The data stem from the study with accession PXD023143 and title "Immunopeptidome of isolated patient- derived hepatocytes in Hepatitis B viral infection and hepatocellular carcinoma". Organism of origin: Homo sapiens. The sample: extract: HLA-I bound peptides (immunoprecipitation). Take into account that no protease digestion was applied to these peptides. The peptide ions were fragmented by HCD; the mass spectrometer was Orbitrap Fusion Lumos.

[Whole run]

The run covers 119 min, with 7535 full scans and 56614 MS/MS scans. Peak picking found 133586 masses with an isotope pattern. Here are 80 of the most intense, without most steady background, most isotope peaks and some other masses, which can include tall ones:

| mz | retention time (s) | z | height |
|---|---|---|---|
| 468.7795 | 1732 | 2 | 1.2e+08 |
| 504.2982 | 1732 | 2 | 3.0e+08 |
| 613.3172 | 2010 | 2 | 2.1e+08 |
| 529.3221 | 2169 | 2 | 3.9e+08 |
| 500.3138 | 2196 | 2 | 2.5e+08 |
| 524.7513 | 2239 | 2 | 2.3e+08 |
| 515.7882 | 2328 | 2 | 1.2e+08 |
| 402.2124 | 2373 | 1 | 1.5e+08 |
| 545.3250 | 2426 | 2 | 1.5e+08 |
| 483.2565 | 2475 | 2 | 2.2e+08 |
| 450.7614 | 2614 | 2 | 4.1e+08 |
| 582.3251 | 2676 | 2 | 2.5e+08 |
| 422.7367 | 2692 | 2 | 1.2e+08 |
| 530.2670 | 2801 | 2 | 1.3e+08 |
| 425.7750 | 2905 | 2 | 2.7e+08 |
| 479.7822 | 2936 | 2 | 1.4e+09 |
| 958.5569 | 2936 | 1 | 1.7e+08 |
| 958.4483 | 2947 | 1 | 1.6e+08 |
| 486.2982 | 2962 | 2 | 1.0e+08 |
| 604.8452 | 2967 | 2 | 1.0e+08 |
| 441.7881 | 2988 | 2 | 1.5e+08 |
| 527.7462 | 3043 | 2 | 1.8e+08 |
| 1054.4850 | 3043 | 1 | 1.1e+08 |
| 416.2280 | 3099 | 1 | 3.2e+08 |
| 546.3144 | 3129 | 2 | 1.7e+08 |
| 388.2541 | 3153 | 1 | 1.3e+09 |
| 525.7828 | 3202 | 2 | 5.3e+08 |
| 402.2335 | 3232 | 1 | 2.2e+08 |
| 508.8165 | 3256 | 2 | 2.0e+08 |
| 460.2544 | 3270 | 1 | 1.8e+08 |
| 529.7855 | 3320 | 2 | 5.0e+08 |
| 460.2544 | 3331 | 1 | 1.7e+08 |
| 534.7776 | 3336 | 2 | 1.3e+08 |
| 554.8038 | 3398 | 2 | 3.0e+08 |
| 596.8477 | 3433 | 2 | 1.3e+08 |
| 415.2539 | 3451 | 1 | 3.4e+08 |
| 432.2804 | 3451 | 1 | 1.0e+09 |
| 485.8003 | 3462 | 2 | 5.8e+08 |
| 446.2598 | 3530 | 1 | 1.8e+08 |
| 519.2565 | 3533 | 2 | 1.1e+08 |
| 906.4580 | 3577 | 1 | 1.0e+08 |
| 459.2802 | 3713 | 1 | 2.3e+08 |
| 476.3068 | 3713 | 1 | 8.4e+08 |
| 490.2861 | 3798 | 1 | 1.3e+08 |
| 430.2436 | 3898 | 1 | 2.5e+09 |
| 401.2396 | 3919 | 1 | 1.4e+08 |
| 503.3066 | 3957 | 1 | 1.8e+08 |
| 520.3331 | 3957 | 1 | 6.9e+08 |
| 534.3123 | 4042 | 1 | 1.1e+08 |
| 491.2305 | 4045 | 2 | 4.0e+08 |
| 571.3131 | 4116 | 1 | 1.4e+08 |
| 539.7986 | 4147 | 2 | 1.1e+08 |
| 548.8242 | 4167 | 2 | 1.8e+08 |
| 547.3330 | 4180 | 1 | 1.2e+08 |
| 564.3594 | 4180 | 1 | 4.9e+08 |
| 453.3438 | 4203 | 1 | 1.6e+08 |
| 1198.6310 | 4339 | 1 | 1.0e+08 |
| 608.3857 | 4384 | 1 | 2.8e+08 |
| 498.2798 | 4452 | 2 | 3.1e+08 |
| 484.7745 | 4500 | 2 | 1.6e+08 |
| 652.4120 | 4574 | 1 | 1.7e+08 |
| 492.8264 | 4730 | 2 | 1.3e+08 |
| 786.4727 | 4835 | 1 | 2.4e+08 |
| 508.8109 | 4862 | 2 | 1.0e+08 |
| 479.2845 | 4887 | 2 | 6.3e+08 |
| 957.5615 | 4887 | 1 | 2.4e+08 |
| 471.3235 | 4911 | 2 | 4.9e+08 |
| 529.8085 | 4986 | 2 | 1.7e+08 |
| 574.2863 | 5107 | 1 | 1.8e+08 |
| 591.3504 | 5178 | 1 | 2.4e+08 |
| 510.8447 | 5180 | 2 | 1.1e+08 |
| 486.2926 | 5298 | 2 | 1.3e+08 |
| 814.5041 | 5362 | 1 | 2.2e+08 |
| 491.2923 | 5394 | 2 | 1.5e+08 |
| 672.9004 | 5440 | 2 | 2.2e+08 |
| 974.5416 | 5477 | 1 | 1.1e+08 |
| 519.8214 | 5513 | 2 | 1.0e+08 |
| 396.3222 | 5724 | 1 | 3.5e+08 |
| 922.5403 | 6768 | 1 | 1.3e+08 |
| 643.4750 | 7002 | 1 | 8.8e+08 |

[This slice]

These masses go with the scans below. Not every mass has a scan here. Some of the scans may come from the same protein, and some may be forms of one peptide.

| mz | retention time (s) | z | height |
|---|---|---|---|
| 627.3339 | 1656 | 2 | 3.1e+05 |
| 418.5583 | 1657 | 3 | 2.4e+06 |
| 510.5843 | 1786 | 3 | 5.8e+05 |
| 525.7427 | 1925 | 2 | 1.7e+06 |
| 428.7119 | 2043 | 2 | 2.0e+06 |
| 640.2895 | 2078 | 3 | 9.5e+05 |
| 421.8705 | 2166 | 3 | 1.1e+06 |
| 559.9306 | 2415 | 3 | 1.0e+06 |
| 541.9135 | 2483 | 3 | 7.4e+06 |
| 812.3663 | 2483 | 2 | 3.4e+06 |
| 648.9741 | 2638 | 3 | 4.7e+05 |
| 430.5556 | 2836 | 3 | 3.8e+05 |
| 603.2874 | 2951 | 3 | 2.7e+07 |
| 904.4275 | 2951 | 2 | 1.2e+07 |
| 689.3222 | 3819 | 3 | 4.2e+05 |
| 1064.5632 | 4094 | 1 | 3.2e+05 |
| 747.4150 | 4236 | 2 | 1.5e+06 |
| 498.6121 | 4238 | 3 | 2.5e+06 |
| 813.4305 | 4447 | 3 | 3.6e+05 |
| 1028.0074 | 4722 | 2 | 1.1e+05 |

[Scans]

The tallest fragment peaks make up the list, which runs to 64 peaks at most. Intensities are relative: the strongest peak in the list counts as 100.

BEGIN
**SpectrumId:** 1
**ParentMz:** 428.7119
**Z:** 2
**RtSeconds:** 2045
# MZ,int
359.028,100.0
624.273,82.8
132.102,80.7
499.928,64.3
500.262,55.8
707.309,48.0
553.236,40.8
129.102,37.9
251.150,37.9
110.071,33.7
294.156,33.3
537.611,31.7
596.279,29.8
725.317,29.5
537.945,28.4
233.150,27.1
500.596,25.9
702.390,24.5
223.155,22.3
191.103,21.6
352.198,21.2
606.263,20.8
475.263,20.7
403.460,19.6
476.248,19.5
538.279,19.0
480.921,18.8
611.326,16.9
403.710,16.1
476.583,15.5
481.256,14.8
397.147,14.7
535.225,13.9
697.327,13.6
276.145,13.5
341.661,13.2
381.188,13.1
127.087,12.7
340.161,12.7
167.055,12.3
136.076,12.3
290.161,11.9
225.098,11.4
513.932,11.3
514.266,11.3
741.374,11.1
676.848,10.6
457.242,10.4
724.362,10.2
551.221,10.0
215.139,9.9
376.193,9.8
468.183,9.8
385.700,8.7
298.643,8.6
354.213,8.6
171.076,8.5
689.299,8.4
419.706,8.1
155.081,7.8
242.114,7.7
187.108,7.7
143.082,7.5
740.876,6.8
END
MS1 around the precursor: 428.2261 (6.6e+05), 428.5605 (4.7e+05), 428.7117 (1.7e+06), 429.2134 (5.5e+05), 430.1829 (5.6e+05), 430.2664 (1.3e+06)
Putative peptide: GVHSGDATL (confidence 99%)
Source protein: Carbamoyl-phosphate synthase [ammonia], mitochondrial (CPS1, P31327) (or a close relative)
Annotated peaks:
624.273 → b7
132.102 → y1
707.309 → b8-H2O
553.236 → b6
129.102 → a2
110.071 → immonium H
294.156 → b3
596.279 → a7
725.317 → b8
233.150 → y2
606.263 → b7-H2O
397.147 → int. HSGD
535.225 → b6-H2O
697.327 → a8
276.145 → b3-H2O
341.661 → y7-H2O++
381.188 → b4
215.139 → y2-H2O
419.706 → prec-H2O++

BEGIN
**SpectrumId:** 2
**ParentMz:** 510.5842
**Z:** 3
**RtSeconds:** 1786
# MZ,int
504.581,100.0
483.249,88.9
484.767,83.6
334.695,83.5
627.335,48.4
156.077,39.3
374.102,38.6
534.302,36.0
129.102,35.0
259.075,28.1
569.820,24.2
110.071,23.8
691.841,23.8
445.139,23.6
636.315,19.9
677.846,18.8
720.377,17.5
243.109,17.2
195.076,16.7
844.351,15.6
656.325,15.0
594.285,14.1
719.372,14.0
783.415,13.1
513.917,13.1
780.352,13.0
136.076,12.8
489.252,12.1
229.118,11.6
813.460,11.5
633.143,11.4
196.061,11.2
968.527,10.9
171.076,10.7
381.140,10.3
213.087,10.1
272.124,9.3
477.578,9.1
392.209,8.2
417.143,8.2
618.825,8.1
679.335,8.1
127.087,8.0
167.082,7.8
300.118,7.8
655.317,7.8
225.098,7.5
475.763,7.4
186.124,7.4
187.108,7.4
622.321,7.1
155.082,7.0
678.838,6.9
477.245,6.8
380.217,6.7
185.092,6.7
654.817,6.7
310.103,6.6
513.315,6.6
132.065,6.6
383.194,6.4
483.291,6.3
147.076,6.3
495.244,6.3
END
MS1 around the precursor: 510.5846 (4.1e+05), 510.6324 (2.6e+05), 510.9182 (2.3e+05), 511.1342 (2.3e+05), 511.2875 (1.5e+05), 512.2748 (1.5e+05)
Putative peptide: EM[Oxidation]DAVGKDGRVISH (confidence 99%)
Source protein: Carbamoyl-phosphate synthase [ammonia], mitochondrial (CPS1, P31327)
Annotated peaks:
504.581 → prec-H2O+++
484.767 → y9++
334.695 → y6++
627.335 → y12++
156.077 → y1
374.102 → b3-H2O
534.302 → y10++
259.075 → b2-H2O
569.820 → y11++
110.071 → immonium H
691.841 → y13-H2O++
445.139 → b4-H2O
243.109 → y2
844.351 → b8-H2O
783.415 → y7
489.252 → prec-CH4SO+++
968.527 → y9
213.087 → b2-CH4SO
392.209 → y7++
618.825 → y12-NH3++
679.335 → b13-H2O++ iso1
225.098 → y2-H2O
475.763 → y9-H2O++
186.124 → int. GK
678.838 → b13-H2O++
380.217 → y11+++

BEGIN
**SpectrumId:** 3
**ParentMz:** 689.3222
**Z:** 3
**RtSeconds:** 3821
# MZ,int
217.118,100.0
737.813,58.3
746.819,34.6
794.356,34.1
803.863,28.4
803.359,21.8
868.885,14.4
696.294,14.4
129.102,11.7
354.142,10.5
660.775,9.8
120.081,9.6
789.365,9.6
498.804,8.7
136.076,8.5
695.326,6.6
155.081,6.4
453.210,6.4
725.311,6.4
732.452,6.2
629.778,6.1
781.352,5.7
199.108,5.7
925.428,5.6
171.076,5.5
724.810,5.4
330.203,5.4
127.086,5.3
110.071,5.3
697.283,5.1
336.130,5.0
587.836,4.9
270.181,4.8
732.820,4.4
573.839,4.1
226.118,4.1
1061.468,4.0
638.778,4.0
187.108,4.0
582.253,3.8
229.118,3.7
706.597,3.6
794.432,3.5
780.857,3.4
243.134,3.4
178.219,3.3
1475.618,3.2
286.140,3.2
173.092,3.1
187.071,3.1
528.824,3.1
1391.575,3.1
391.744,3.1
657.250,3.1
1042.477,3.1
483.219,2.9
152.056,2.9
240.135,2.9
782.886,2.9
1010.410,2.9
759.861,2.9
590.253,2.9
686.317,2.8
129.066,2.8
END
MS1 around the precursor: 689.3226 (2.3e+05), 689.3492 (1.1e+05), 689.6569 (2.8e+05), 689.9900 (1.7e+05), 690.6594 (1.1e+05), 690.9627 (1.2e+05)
Putative peptide: SEHVEDAGVHSGDATLMLPT (confidence 99%)
Source protein: Carbamoyl-phosphate synthase [ammonia], mitochondrial (CPS1, P31327)
Annotated peaks:
217.118 → y2
737.813 → b15-H2O++
746.819 → b15++
794.356 → b16-H2O++
803.863 → b16++ iso1
803.359 → b16++
868.885 → b17++
696.294 → b14++
354.142 → b3
660.775 → b13++
155.081 → int. AT-H2O
453.210 → b4
199.108 → y2-H2O
925.428 → b18++
330.203 → y3
110.071 → immonium H
697.283 → b6
336.130 → b3-H2O
1061.468 → b10
582.253 → b5
229.118 → int. VE
173.092 → int. AT
187.071 → int. DA
1391.575 → b14
129.066 → int. AG

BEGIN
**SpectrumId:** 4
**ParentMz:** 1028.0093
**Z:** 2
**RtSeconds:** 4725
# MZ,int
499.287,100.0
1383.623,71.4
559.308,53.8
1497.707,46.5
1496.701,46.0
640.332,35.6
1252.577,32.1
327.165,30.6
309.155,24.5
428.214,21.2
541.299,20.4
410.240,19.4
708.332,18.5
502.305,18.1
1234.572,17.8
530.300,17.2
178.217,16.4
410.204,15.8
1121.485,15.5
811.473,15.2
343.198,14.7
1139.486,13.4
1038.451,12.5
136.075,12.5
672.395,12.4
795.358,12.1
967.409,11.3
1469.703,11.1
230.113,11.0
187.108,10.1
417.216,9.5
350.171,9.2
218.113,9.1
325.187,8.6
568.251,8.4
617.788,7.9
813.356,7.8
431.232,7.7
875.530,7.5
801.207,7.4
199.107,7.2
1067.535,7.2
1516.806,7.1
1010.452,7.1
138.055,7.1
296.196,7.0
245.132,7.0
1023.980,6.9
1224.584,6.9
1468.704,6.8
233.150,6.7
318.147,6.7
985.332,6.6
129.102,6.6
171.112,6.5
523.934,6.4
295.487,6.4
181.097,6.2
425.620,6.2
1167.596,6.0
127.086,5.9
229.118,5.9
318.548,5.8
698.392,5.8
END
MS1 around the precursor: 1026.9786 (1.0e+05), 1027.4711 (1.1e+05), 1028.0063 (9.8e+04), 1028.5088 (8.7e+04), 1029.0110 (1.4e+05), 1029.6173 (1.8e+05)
Putative peptide: VEDAGVHSGDATLMLPTQTI (confidence 99%)
Source protein: Carbamoyl-phosphate synthase [ammonia], mitochondrial (CPS1, P31327)
Annotated peaks:
1383.623 → b14
559.308 → y5
1497.707 → b15 iso1
1496.701 → b15
1252.577 → b13
327.165 → int. PTQ
309.155 → int. PTQ-H2O
428.214 → int. PTQT
541.299 → y5-H2O
708.332 → b7
1234.572 → b13-H2O
1121.485 → b12-H2O
343.198 → y3-H2O
1139.486 → b12
1038.451 → b11
672.395 → y6
795.358 → b8
967.409 → b10
1469.703 → a15 iso1
417.216 → int. ATLM
617.788 → b13-H2O++
1010.452 → a11
1224.584 → a13
1468.704 → a15
233.150 → y2
229.118 → b2

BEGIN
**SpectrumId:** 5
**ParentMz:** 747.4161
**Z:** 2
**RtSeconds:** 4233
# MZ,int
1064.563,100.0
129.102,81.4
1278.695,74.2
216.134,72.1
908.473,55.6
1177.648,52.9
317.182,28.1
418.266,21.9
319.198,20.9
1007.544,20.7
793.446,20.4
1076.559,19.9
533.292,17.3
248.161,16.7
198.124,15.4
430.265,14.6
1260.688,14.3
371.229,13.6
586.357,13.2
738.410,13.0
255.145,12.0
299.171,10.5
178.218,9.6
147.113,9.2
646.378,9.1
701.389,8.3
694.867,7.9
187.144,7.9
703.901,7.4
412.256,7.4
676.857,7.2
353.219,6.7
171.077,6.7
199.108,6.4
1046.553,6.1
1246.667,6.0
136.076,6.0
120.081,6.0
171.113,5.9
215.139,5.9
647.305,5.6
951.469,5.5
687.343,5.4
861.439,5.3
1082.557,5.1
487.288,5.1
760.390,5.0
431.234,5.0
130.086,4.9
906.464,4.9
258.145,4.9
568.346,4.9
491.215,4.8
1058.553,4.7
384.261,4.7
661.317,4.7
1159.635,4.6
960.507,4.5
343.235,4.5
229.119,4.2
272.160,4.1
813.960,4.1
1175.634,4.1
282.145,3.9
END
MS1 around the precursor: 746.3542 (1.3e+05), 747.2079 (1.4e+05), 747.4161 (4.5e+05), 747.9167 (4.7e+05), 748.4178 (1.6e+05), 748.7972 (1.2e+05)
Putative peptide: SKTLGVDFIDVATK (confidence 99%)
Source protein: Carbamoyl-phosphate synthase [ammonia], mitochondrial (CPS1, P31327)
Annotated peaks:
1064.563 → y10
129.102 → y1-H2O
1278.695 → y12
216.134 → b2
908.473 → y8
1177.648 → y11
317.182 → b3
418.266 → y4
319.198 → y3
1007.544 → y9
793.446 → y7
1076.559 → b10
533.292 → y5
248.161 → y2
198.124 → b2-H2O
430.265 → b4
1260.688 → y12-H2O
371.229 → int. TLGV
586.357 → b6
738.410 → prec-H2O++
299.171 → b3-H2O
147.113 → y1
646.378 → y6
701.389 → b7
187.144 → int. TL-CO
703.901 → y13++
412.256 → b4-H2O
199.108 → b2-NH3
1046.553 → y10-H2O
1246.667 → b12
120.081 → immonium F
171.113 → int. LG
215.139 → int. TL
487.288 → b5
130.086 → y1-NH3
568.346 → b6-H2O
491.215 → int. DFID
1058.553 → b10-H2O
1159.635 → y11-H2O
343.235 → int. KTL
229.119 → int. ID
272.160 → int. TLG
1175.634 → b11

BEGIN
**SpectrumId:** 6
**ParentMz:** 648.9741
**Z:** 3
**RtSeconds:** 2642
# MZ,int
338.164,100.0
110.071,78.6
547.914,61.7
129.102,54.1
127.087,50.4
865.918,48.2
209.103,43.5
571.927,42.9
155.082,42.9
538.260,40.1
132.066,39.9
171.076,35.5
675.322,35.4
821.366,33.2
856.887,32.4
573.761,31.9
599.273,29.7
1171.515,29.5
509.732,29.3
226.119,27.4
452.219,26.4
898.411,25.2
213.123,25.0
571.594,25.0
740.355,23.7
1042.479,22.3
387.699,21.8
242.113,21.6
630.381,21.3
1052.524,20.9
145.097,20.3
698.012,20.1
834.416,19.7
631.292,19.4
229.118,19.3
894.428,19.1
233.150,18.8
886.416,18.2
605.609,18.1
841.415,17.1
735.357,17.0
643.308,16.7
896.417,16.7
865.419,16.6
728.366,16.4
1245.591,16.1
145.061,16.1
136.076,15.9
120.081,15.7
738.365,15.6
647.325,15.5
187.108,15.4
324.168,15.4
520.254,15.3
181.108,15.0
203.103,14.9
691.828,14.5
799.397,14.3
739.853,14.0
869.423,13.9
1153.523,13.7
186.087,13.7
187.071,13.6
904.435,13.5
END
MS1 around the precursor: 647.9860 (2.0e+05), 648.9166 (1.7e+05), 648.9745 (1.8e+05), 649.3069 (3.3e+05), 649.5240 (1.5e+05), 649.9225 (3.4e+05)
Putative peptide: HAISEHVEDAGVHSGDATL (confidence 99%)
Source protein: Carbamoyl-phosphate synthase [ammonia], mitochondrial (CPS1, P31327)
Annotated peaks:
338.164 → b6++
110.071 → immonium H
209.103 → b2
538.260 → b5
675.322 → b6
821.366 → b16++
856.887 → b17++
573.761 → b11++
1171.515 → y12
509.732 → b9++
452.219 → b8++
898.411 → b18-H2O++
1042.479 → y11
387.699 → b7++
229.118 → int. VE
233.150 → y2
1245.591 → b12
145.061 → int. SG
647.325 → a6
324.168 → int. VHS
520.254 → b5-H2O
181.108 → a2
691.828 → b13++
799.397 → y8
1153.523 → y12-H2O
187.071 → int. DA
904.435 → y18++

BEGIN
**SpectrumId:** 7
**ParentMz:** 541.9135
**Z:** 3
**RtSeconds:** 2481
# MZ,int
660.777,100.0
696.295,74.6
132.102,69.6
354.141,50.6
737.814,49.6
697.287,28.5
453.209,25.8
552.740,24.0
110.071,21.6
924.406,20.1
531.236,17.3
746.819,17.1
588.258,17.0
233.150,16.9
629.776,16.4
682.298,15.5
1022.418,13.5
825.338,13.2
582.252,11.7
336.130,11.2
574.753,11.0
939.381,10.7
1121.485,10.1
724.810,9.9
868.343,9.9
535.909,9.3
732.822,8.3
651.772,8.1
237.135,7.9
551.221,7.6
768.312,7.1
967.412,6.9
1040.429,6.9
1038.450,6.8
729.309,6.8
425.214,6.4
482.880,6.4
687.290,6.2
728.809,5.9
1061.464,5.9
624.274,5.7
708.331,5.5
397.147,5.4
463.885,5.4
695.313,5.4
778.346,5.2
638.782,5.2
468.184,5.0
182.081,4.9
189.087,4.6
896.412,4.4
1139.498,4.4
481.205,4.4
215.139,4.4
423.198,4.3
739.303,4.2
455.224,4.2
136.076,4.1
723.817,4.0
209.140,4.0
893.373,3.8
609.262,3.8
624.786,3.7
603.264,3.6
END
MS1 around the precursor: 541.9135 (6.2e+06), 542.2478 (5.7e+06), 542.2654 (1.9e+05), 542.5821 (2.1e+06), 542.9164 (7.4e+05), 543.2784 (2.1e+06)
Relative to scan 6, the neutral mass is about 321.18 Da lighter. Shared peaks include scan 6's y2. Shifted by that mass, divided by the ion's charge: scan 6's b6 to 354.141 (b3 here), b12 to 924.406 (b9 here), b13++ to 531.236 (b10++ here), b16++ to 660.777 (b13++ here), b17++ to 696.295 (b14++ here).
Putative peptide: SEHVEDAGVHSGDATL (confidence 99%)
Source protein: Carbamoyl-phosphate synthase [ammonia], mitochondrial (CPS1, P31327)
Annotated peaks:
660.777 → b13++
696.295 → b14++
132.102 → y1
354.141 → b3
737.814 → b15-H2O++
453.209 → b4
110.071 → immonium H
924.406 → b9
531.236 → b10++
746.819 → b15++
233.150 → y2
825.338 → b8
582.252 → b5
336.130 → b3-H2O
574.753 → b11++
535.909 → prec-H2O+++
651.772 → b13-H2O++
237.135 → int. HV
768.312 → b7
425.214 → a4
687.290 → b14-H2O++
1061.464 → b10
397.147 → int. HSGD
189.087 → a2
896.412 → a9
481.205 → int. HVED
215.139 → y2-H2O
455.224 → y10-H2O++
209.140 → int. HV-CO
603.264 → b12++

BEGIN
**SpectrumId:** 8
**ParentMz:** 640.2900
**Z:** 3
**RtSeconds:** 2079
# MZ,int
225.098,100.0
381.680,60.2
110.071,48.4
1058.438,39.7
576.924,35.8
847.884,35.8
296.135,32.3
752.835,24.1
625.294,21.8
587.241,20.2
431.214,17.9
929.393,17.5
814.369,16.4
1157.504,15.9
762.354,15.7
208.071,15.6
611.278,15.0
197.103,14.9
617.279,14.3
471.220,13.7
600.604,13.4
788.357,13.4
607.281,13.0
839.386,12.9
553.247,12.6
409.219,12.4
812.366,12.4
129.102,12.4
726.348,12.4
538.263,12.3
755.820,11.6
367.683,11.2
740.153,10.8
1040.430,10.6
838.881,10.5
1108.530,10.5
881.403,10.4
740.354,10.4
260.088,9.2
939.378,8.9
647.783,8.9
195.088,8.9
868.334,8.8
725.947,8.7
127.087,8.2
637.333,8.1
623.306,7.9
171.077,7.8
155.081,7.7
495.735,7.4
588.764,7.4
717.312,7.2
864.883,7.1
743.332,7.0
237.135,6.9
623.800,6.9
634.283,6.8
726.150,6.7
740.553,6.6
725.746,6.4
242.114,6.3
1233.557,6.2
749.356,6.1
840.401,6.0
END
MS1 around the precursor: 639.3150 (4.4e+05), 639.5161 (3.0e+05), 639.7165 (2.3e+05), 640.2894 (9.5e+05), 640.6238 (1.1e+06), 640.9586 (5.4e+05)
Putative peptide: SHAISEHVEDAGVHSGDAT (confidence 99%)
Source protein: Carbamoyl-phosphate synthase [ammonia], mitochondrial (CPS1, P31327)
Annotated peaks:
225.098 → b2
381.680 → b7++
110.071 → immonium H
1058.438 → y11
847.884 → y17++
296.135 → b3
625.294 → b6
587.241 → y6
431.214 → b8++
929.393 → y10
814.369 → y9
1157.504 → y12
762.354 → b7
611.278 → y18+++
197.103 → a2
617.279 → b12++
607.281 → b6-H2O
839.386 → y17-H2O++ iso1
553.247 → b10++
409.219 → b4
812.366 → y16++
755.820 → y15++
1040.430 → y11-H2O
838.881 → y17-H2O++
260.088 → int. SGD
647.783 → y13++
495.735 → b9++
588.764 → b11++
864.883 → b17++
743.332 → y8
237.135 → int. HV
634.283 → prec-H2O+++
1233.557 → b12

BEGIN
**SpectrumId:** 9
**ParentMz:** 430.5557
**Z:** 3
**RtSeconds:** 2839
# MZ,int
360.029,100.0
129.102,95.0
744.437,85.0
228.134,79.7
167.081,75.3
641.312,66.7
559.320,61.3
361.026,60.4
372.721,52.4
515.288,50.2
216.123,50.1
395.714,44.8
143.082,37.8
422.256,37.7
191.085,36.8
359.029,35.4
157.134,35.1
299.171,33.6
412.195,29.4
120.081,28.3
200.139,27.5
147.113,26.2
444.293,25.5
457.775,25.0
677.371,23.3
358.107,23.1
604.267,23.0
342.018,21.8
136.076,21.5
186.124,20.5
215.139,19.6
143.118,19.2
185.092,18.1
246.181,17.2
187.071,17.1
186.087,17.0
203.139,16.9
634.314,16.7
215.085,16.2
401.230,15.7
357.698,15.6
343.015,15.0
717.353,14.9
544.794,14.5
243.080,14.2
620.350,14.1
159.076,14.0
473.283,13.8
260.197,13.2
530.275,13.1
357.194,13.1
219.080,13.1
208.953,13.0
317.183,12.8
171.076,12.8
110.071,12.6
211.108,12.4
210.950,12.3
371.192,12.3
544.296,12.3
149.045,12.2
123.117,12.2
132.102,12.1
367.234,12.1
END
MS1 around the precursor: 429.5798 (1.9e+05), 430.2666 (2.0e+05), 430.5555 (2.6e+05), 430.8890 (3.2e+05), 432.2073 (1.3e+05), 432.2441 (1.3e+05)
Putative peptide: EMDAVGKDGRVI (confidence 99%)
Source protein: Carbamoyl-phosphate synthase [ammonia], mitochondrial (CPS1, P31327)
Annotated peaks:
744.437 → y7
228.134 → int. AVG
559.320 → y5
372.721 → y7++
515.288 → y10++
422.256 → y8++
444.293 → y4
457.775 → y9++
358.107 → b3-H2O
243.080 → b2-H2O
132.102 → y1

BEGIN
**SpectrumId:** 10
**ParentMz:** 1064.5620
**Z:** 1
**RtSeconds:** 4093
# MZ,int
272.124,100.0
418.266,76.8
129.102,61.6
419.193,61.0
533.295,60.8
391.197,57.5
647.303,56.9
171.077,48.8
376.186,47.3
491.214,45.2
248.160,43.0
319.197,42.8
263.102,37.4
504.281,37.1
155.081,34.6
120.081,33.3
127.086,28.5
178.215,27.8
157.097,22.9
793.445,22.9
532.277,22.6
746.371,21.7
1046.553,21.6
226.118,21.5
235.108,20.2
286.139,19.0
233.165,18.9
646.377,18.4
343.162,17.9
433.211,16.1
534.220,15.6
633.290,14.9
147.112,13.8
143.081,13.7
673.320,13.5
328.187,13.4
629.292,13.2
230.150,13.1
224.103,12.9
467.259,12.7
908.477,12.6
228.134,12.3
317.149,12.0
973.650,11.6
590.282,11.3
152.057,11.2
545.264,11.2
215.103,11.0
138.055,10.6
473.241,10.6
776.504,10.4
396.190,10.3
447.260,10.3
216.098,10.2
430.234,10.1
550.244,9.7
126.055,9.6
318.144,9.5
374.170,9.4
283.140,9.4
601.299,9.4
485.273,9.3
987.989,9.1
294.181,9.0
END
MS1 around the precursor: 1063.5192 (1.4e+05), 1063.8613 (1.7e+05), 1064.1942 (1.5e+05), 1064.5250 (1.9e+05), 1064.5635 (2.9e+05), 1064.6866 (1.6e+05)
Compared with scan 5, the neutral mass is about 429.26 Da lighter. The peaks in common include that scan's y1, y2, y3, y4, y5, y6, y7 and y8. Moved by the same mass: scan 5's b6 to 157.097 (b2 here), b7 to 272.124 (b3 here), b10 to 647.303 (b6 here), b11 to 746.371 (b7 here).
Putative peptide: GVDFIDVATK (confidence 99%)
Source protein: Carbamoyl-phosphate synthase [ammonia], mitochondrial (CPS1, P31327)
Annotated peaks:
272.124 → b3
418.266 → y4
129.102 → a2
419.193 → b4
533.295 → y5
391.197 → a4
647.303 → b6
376.186 → int. DFI
491.214 → int. DFID
248.160 → y2
319.197 → y3
263.102 → int. DF
504.281 → a5
120.081 → immonium F
157.097 → b2
793.445 → y7
532.277 → b5
746.371 → b7
1046.553 → prec-H2O
235.108 → int. DF-CO
286.139 → int. DVA
646.377 → y6
147.112 → y1
328.187 → int. IDV
629.292 → b6-H2O
230.150 → y2-H2O
908.477 → y8
215.103 → int. VD

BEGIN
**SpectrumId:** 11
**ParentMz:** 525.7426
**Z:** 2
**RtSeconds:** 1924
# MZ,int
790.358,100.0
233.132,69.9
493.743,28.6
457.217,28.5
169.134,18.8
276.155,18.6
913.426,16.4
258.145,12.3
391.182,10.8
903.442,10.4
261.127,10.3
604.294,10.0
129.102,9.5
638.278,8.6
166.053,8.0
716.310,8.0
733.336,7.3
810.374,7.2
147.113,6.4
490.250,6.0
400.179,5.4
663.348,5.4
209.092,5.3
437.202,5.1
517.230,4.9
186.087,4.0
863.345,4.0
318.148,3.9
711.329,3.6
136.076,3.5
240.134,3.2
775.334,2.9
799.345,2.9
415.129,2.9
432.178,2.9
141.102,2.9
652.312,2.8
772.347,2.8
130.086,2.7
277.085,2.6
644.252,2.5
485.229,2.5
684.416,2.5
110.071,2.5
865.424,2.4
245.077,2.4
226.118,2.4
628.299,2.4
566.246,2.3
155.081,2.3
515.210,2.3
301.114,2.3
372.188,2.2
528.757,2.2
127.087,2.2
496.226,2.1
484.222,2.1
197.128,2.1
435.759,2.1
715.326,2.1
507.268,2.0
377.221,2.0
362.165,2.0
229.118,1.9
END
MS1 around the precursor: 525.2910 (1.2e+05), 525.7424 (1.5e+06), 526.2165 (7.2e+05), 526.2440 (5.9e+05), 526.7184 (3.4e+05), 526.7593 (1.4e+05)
Putative peptide: M[Oxidation]IGENVDEK (confidence 99%)
Source protein: Carbamoyl-phosphate synthase [ammonia], mitochondrial (CPS1, P31327)
Annotated peaks:
790.358 → y7
233.132 → a2
493.743 → prec-CH4SO++
276.155 → y2
258.145 → y2-H2O
391.182 → y3
903.442 → y8
261.127 → b2
604.294 → y5
129.102 → y1-H2O
716.310 → y6-NH3
733.336 → y6
147.113 → y1
490.250 → y4
400.179 → int. GENV
517.230 → prec-NH3++
318.148 → b3
711.329 → b7-CH4SO
775.334 → b7
772.347 → y7-H2O
130.086 → y1-NH3
245.077 → int. DE
301.114 → int. GEN
197.128 → b2-CH4SO
715.326 → y6-H2O

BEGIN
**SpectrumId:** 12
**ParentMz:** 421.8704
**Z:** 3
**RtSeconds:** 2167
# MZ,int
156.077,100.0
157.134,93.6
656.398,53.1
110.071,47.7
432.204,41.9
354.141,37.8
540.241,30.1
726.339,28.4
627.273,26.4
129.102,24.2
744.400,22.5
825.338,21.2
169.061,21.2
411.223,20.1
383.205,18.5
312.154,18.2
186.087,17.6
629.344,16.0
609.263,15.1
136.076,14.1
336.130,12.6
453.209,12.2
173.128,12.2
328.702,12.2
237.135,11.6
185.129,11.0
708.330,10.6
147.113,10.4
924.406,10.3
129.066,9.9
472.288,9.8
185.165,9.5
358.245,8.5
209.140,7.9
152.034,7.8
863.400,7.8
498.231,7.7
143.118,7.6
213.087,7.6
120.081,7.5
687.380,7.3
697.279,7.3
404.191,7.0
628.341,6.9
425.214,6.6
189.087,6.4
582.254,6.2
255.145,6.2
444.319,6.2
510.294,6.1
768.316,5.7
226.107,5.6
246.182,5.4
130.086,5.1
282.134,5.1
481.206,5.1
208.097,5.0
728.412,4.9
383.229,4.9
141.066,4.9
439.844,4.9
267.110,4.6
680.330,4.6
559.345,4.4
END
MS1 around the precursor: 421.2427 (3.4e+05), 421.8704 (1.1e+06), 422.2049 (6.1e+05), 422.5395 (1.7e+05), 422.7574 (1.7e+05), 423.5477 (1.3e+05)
Putative peptide: AISEHVEDAGVH (confidence 99%)
Source protein: Carbamoyl-phosphate synthase [ammonia], mitochondrial (CPS1, P31327)
Annotated peaks:
156.077 → y1
157.134 → a2
110.071 → immonium H
432.204 → y8++
354.141 → int. SEH
540.241 → y10++
726.339 → y7
627.273 → y6
383.205 → y4
609.263 → y6-H2O
336.130 → int. SEH-H2O
453.209 → int. SEHV
237.135 → y2-H2O
185.129 → b2
708.330 → y7-H2O
129.066 → int. AG
863.400 → y8
498.231 → y5
255.145 → y2
481.206 → int. HVED
267.110 → int. EH

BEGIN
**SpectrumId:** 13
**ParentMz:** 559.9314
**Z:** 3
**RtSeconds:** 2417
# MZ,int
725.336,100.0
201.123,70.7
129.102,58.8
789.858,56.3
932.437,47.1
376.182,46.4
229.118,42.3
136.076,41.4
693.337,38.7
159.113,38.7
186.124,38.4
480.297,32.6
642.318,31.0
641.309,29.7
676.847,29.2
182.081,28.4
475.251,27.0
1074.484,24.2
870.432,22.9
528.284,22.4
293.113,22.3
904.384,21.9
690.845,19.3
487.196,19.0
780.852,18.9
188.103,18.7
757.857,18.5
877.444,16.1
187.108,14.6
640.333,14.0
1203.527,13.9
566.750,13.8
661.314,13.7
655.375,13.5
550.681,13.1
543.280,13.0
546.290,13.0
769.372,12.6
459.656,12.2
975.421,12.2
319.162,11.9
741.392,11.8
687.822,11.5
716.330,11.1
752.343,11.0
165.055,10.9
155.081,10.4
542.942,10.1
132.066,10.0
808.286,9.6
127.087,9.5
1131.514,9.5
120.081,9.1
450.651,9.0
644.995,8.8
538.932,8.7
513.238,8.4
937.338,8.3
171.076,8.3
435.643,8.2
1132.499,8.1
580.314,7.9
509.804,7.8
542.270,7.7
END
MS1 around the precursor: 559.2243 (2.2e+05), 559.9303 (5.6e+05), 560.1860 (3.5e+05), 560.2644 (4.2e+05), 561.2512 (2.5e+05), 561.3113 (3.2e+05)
Putative peptide: VEGAREVEM[Oxidation]DAVGKDG (confidence 99%)
Source protein: Carbamoyl-phosphate synthase [ammonia], mitochondrial (CPS1, P31327)
Annotated peaks:
725.336 → y14++
201.123 → a2
789.858 → y15++
376.182 → y4
229.118 → b2
693.337 → y14-CH4SO++
642.318 → b6
475.251 → y5
870.432 → b8
780.852 → y15-H2O++
757.857 → y15-CH4SO++
1203.527 → b11
566.750 → b10++
661.314 → y7
546.290 → y6
319.162 → y3
741.392 → b7
687.822 → y13-H2O++
716.330 → y14-H2O++
1132.499 → b10

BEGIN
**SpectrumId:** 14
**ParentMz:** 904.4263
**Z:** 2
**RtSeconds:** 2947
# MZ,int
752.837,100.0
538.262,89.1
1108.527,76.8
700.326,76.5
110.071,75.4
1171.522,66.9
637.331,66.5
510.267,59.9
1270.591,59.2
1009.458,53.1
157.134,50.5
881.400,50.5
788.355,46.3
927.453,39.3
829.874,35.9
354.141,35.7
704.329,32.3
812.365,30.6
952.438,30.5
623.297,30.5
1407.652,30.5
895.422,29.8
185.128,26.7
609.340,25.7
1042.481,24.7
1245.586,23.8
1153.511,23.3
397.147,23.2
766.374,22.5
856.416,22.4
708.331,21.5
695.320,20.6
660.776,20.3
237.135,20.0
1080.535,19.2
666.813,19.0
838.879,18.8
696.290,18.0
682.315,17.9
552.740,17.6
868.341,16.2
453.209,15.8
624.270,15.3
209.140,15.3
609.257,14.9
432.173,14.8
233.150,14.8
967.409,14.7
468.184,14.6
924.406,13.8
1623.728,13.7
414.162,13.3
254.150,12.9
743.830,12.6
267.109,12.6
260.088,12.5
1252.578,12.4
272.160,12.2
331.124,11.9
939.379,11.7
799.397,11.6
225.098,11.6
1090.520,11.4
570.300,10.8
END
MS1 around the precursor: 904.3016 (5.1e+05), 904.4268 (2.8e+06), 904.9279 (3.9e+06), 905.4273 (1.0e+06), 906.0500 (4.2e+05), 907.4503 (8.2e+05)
Compared with scan 6, this peptide measures about 137.06 Da lighter. Shared peaks include scan 6's y2, y8, y11 and y12. Shifted by that mass, divided by the ion's charge: scan 6's b6 to 538.262 (b5 here), b12 to 1108.527 (b11 here), b13++ to 623.297 (b12++ here), b16++ to 752.837 (b15++ here), b17++ to 788.355 (b16++ here).
Putative peptide: AISEHVEDAGVHSGDATL (confidence 99%)
Source protein: Carbamoyl-phosphate synthase [ammonia], mitochondrial (CPS1, P31327)
Annotated peaks:
752.837 → b15++
538.262 → b5
1108.527 → b11
700.326 → y7
110.071 → immonium H
1171.522 → y12
637.331 → b6
510.267 → a5
1270.591 → y13
1009.458 → b10
157.134 → a2
881.400 → b8
788.355 → b16++
927.453 → y10
829.874 → b17-H2O++
354.141 → int. SEH
704.329 → y14++
812.365 → y16++
952.438 → b9
623.297 → b12++
1407.652 → y14
895.422 → prec-H2O++
185.128 → b2
609.340 → a6
1042.481 → y11
1245.586 → b12
1153.511 → y12-H2O
397.147 → int. HSGD
766.374 → b7
856.416 → y9
695.320 → b14++
237.135 → int. HV
1080.535 → a11
666.813 → b13++
838.879 → b17++
682.315 → y7-H2O
453.209 → int. SEHV
209.140 → int. HV-CO
233.150 → y2
1623.728 → y16
254.150 → b3-H2O
743.830 → b15-H2O++
267.109 → int. EH
260.088 → int. SGD
1252.578 → y13-H2O
272.160 → b3
331.124 → int. SGDA
799.397 → y8
225.098 → int. HS
1090.520 → b11-H2O

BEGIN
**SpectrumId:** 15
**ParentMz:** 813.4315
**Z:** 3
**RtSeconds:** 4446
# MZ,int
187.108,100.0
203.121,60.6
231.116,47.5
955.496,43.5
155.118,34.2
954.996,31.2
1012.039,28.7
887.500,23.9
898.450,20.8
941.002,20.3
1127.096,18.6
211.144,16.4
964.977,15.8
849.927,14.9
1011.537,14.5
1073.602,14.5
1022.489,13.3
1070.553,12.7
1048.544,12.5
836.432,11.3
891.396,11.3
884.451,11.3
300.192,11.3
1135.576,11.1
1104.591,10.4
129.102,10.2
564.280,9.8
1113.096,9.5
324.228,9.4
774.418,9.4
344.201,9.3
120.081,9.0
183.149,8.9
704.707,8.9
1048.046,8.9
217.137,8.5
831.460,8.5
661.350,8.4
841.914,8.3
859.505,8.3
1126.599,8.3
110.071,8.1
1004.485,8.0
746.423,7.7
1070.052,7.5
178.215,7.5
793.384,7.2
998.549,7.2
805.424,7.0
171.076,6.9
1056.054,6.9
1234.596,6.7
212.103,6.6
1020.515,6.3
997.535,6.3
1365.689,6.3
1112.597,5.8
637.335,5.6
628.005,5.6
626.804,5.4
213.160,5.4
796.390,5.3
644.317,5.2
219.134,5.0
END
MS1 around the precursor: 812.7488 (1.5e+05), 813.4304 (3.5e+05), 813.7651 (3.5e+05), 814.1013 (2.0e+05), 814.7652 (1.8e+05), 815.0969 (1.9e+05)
Putative peptide: VMIGENVDEKHLPTLDHPIIPA (confidence 90%)
Source protein: Carbamoyl-phosphate synthase [ammonia], mitochondrial (CPS1, P31327)
Annotated peaks:
187.108 → y2
203.121 → a2
231.116 → b2
1127.096 → b20++ iso1
211.144 → int. LP
964.977 → b17++
1073.602 → y10
1070.553 → b19++ iso1
1048.544 → y19++ iso1
300.192 → y3
1104.591 → y20++
564.280 → int. PTLDH
324.228 → int. PII
344.201 → b3
183.149 → int. LP-CO
1048.046 → y19++
1126.599 → b20++
110.071 → immonium H
1070.052 → b19++
1234.596 → b11-H2O
1365.689 → b12
626.804 → b11++

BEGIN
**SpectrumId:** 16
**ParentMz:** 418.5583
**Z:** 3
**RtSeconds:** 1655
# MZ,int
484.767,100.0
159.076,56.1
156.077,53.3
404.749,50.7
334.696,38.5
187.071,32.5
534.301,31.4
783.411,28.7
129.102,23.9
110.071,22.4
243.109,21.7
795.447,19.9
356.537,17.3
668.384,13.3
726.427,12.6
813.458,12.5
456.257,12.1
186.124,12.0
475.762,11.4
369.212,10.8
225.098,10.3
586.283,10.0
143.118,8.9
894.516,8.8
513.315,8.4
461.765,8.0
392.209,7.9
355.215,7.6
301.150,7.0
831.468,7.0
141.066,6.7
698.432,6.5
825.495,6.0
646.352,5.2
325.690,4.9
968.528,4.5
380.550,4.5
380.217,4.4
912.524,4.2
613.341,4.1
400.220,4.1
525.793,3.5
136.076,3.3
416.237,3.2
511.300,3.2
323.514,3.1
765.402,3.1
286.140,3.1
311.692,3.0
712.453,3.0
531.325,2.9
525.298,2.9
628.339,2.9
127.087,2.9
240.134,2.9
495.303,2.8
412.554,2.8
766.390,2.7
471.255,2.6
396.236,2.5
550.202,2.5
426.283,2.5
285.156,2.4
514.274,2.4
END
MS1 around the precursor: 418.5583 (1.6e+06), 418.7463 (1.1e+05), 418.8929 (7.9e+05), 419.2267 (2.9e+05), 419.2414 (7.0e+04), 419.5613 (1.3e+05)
Against scan 2, the neutral mass is about 276.08 Da lighter. The peaks in common include that scan's y2, y6++, y7, y7++, y9, y9++, y10++ and y11+++.
Putative peptide: DAVGKDGRVISH (confidence 99%)
Source protein: Carbamoyl-phosphate synthase [ammonia], mitochondrial (CPS1, P31327)
Annotated peaks:
484.767 → y9++
159.076 → a2
156.077 → y1
334.696 → y6++
187.071 → b2
534.301 → y10++
783.411 → y7
110.071 → immonium H
243.109 → y2
356.537 → y10+++
668.384 → y6
456.257 → y8++
186.124 → int. GK
475.762 → y9-H2O++
225.098 → y2-H2O
586.283 → b6
392.209 → y7++
301.150 → int. GKD
325.690 → y6-H2O++
968.528 → y9
380.550 → y11+++ iso1
380.217 → y11+++
400.220 → int. VGKD
525.793 → y10-NH3++
323.514 → y9+++
765.402 → y7-H2O
286.140 → b3
525.298 → y10-H2O++
412.554 → prec-H2O+++
766.390 → y7-NH3
471.255 → b5
426.283 → int. GRVI

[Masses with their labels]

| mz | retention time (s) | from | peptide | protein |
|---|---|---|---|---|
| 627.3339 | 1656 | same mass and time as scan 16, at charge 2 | DAVGKDGRVISH | CPS1 |
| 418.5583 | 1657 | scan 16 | DAVGKDGRVISH | CPS1 |
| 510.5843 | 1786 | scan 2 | EM[Oxidation]DAVGKDGRVISH | CPS1 |
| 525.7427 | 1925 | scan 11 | M[Oxidation]IGENVDEK | CPS1 |
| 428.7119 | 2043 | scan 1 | GVHSGDATL | CPS1 (or a close relative) |
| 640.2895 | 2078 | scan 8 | SHAISEHVEDAGVHSGDAT | CPS1 |
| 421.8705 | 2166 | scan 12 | AISEHVEDAGVH | CPS1 |
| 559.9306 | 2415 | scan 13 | VEGAREVEM[Oxidation]DAVGKDG | CPS1 |
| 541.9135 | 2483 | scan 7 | SEHVEDAGVHSGDATL | CPS1 |
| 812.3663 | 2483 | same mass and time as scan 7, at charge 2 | SEHVEDAGVHSGDATL | CPS1 |
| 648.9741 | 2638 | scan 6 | HAISEHVEDAGVHSGDATL | CPS1 |
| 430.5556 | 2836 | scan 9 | EMDAVGKDGRVI | CPS1 |
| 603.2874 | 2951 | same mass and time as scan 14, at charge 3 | AISEHVEDAGVHSGDATL | CPS1 |
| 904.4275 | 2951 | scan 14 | AISEHVEDAGVHSGDATL | CPS1 |
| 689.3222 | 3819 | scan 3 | SEHVEDAGVHSGDATLMLPT | CPS1 |
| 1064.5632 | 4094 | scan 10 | GVDFIDVATK | CPS1 |
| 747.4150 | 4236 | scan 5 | SKTLGVDFIDVATK | CPS1 |
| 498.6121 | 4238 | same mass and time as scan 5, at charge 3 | SKTLGVDFIDVATK | CPS1 |
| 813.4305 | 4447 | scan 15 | VMIGENVDEKHLPTLDHPIIPA | CPS1 |
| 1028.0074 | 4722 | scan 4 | VEDAGVHSGDATLMLPTQTI | CPS1 |

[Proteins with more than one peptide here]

- Scans 1, 2, 3, 4, 5, 6, 7, 8, 9, 10, 11, 12, 13, 14, 15 and 16: 16 peptides of Carbamoyl-phosphate synthase [ammonia], mitochondrial (CPS1, P31327). These scans cover residues 1170-1215 and 1268-1303 of its 1500 residues. 1 of the peptides could also come from a close relative.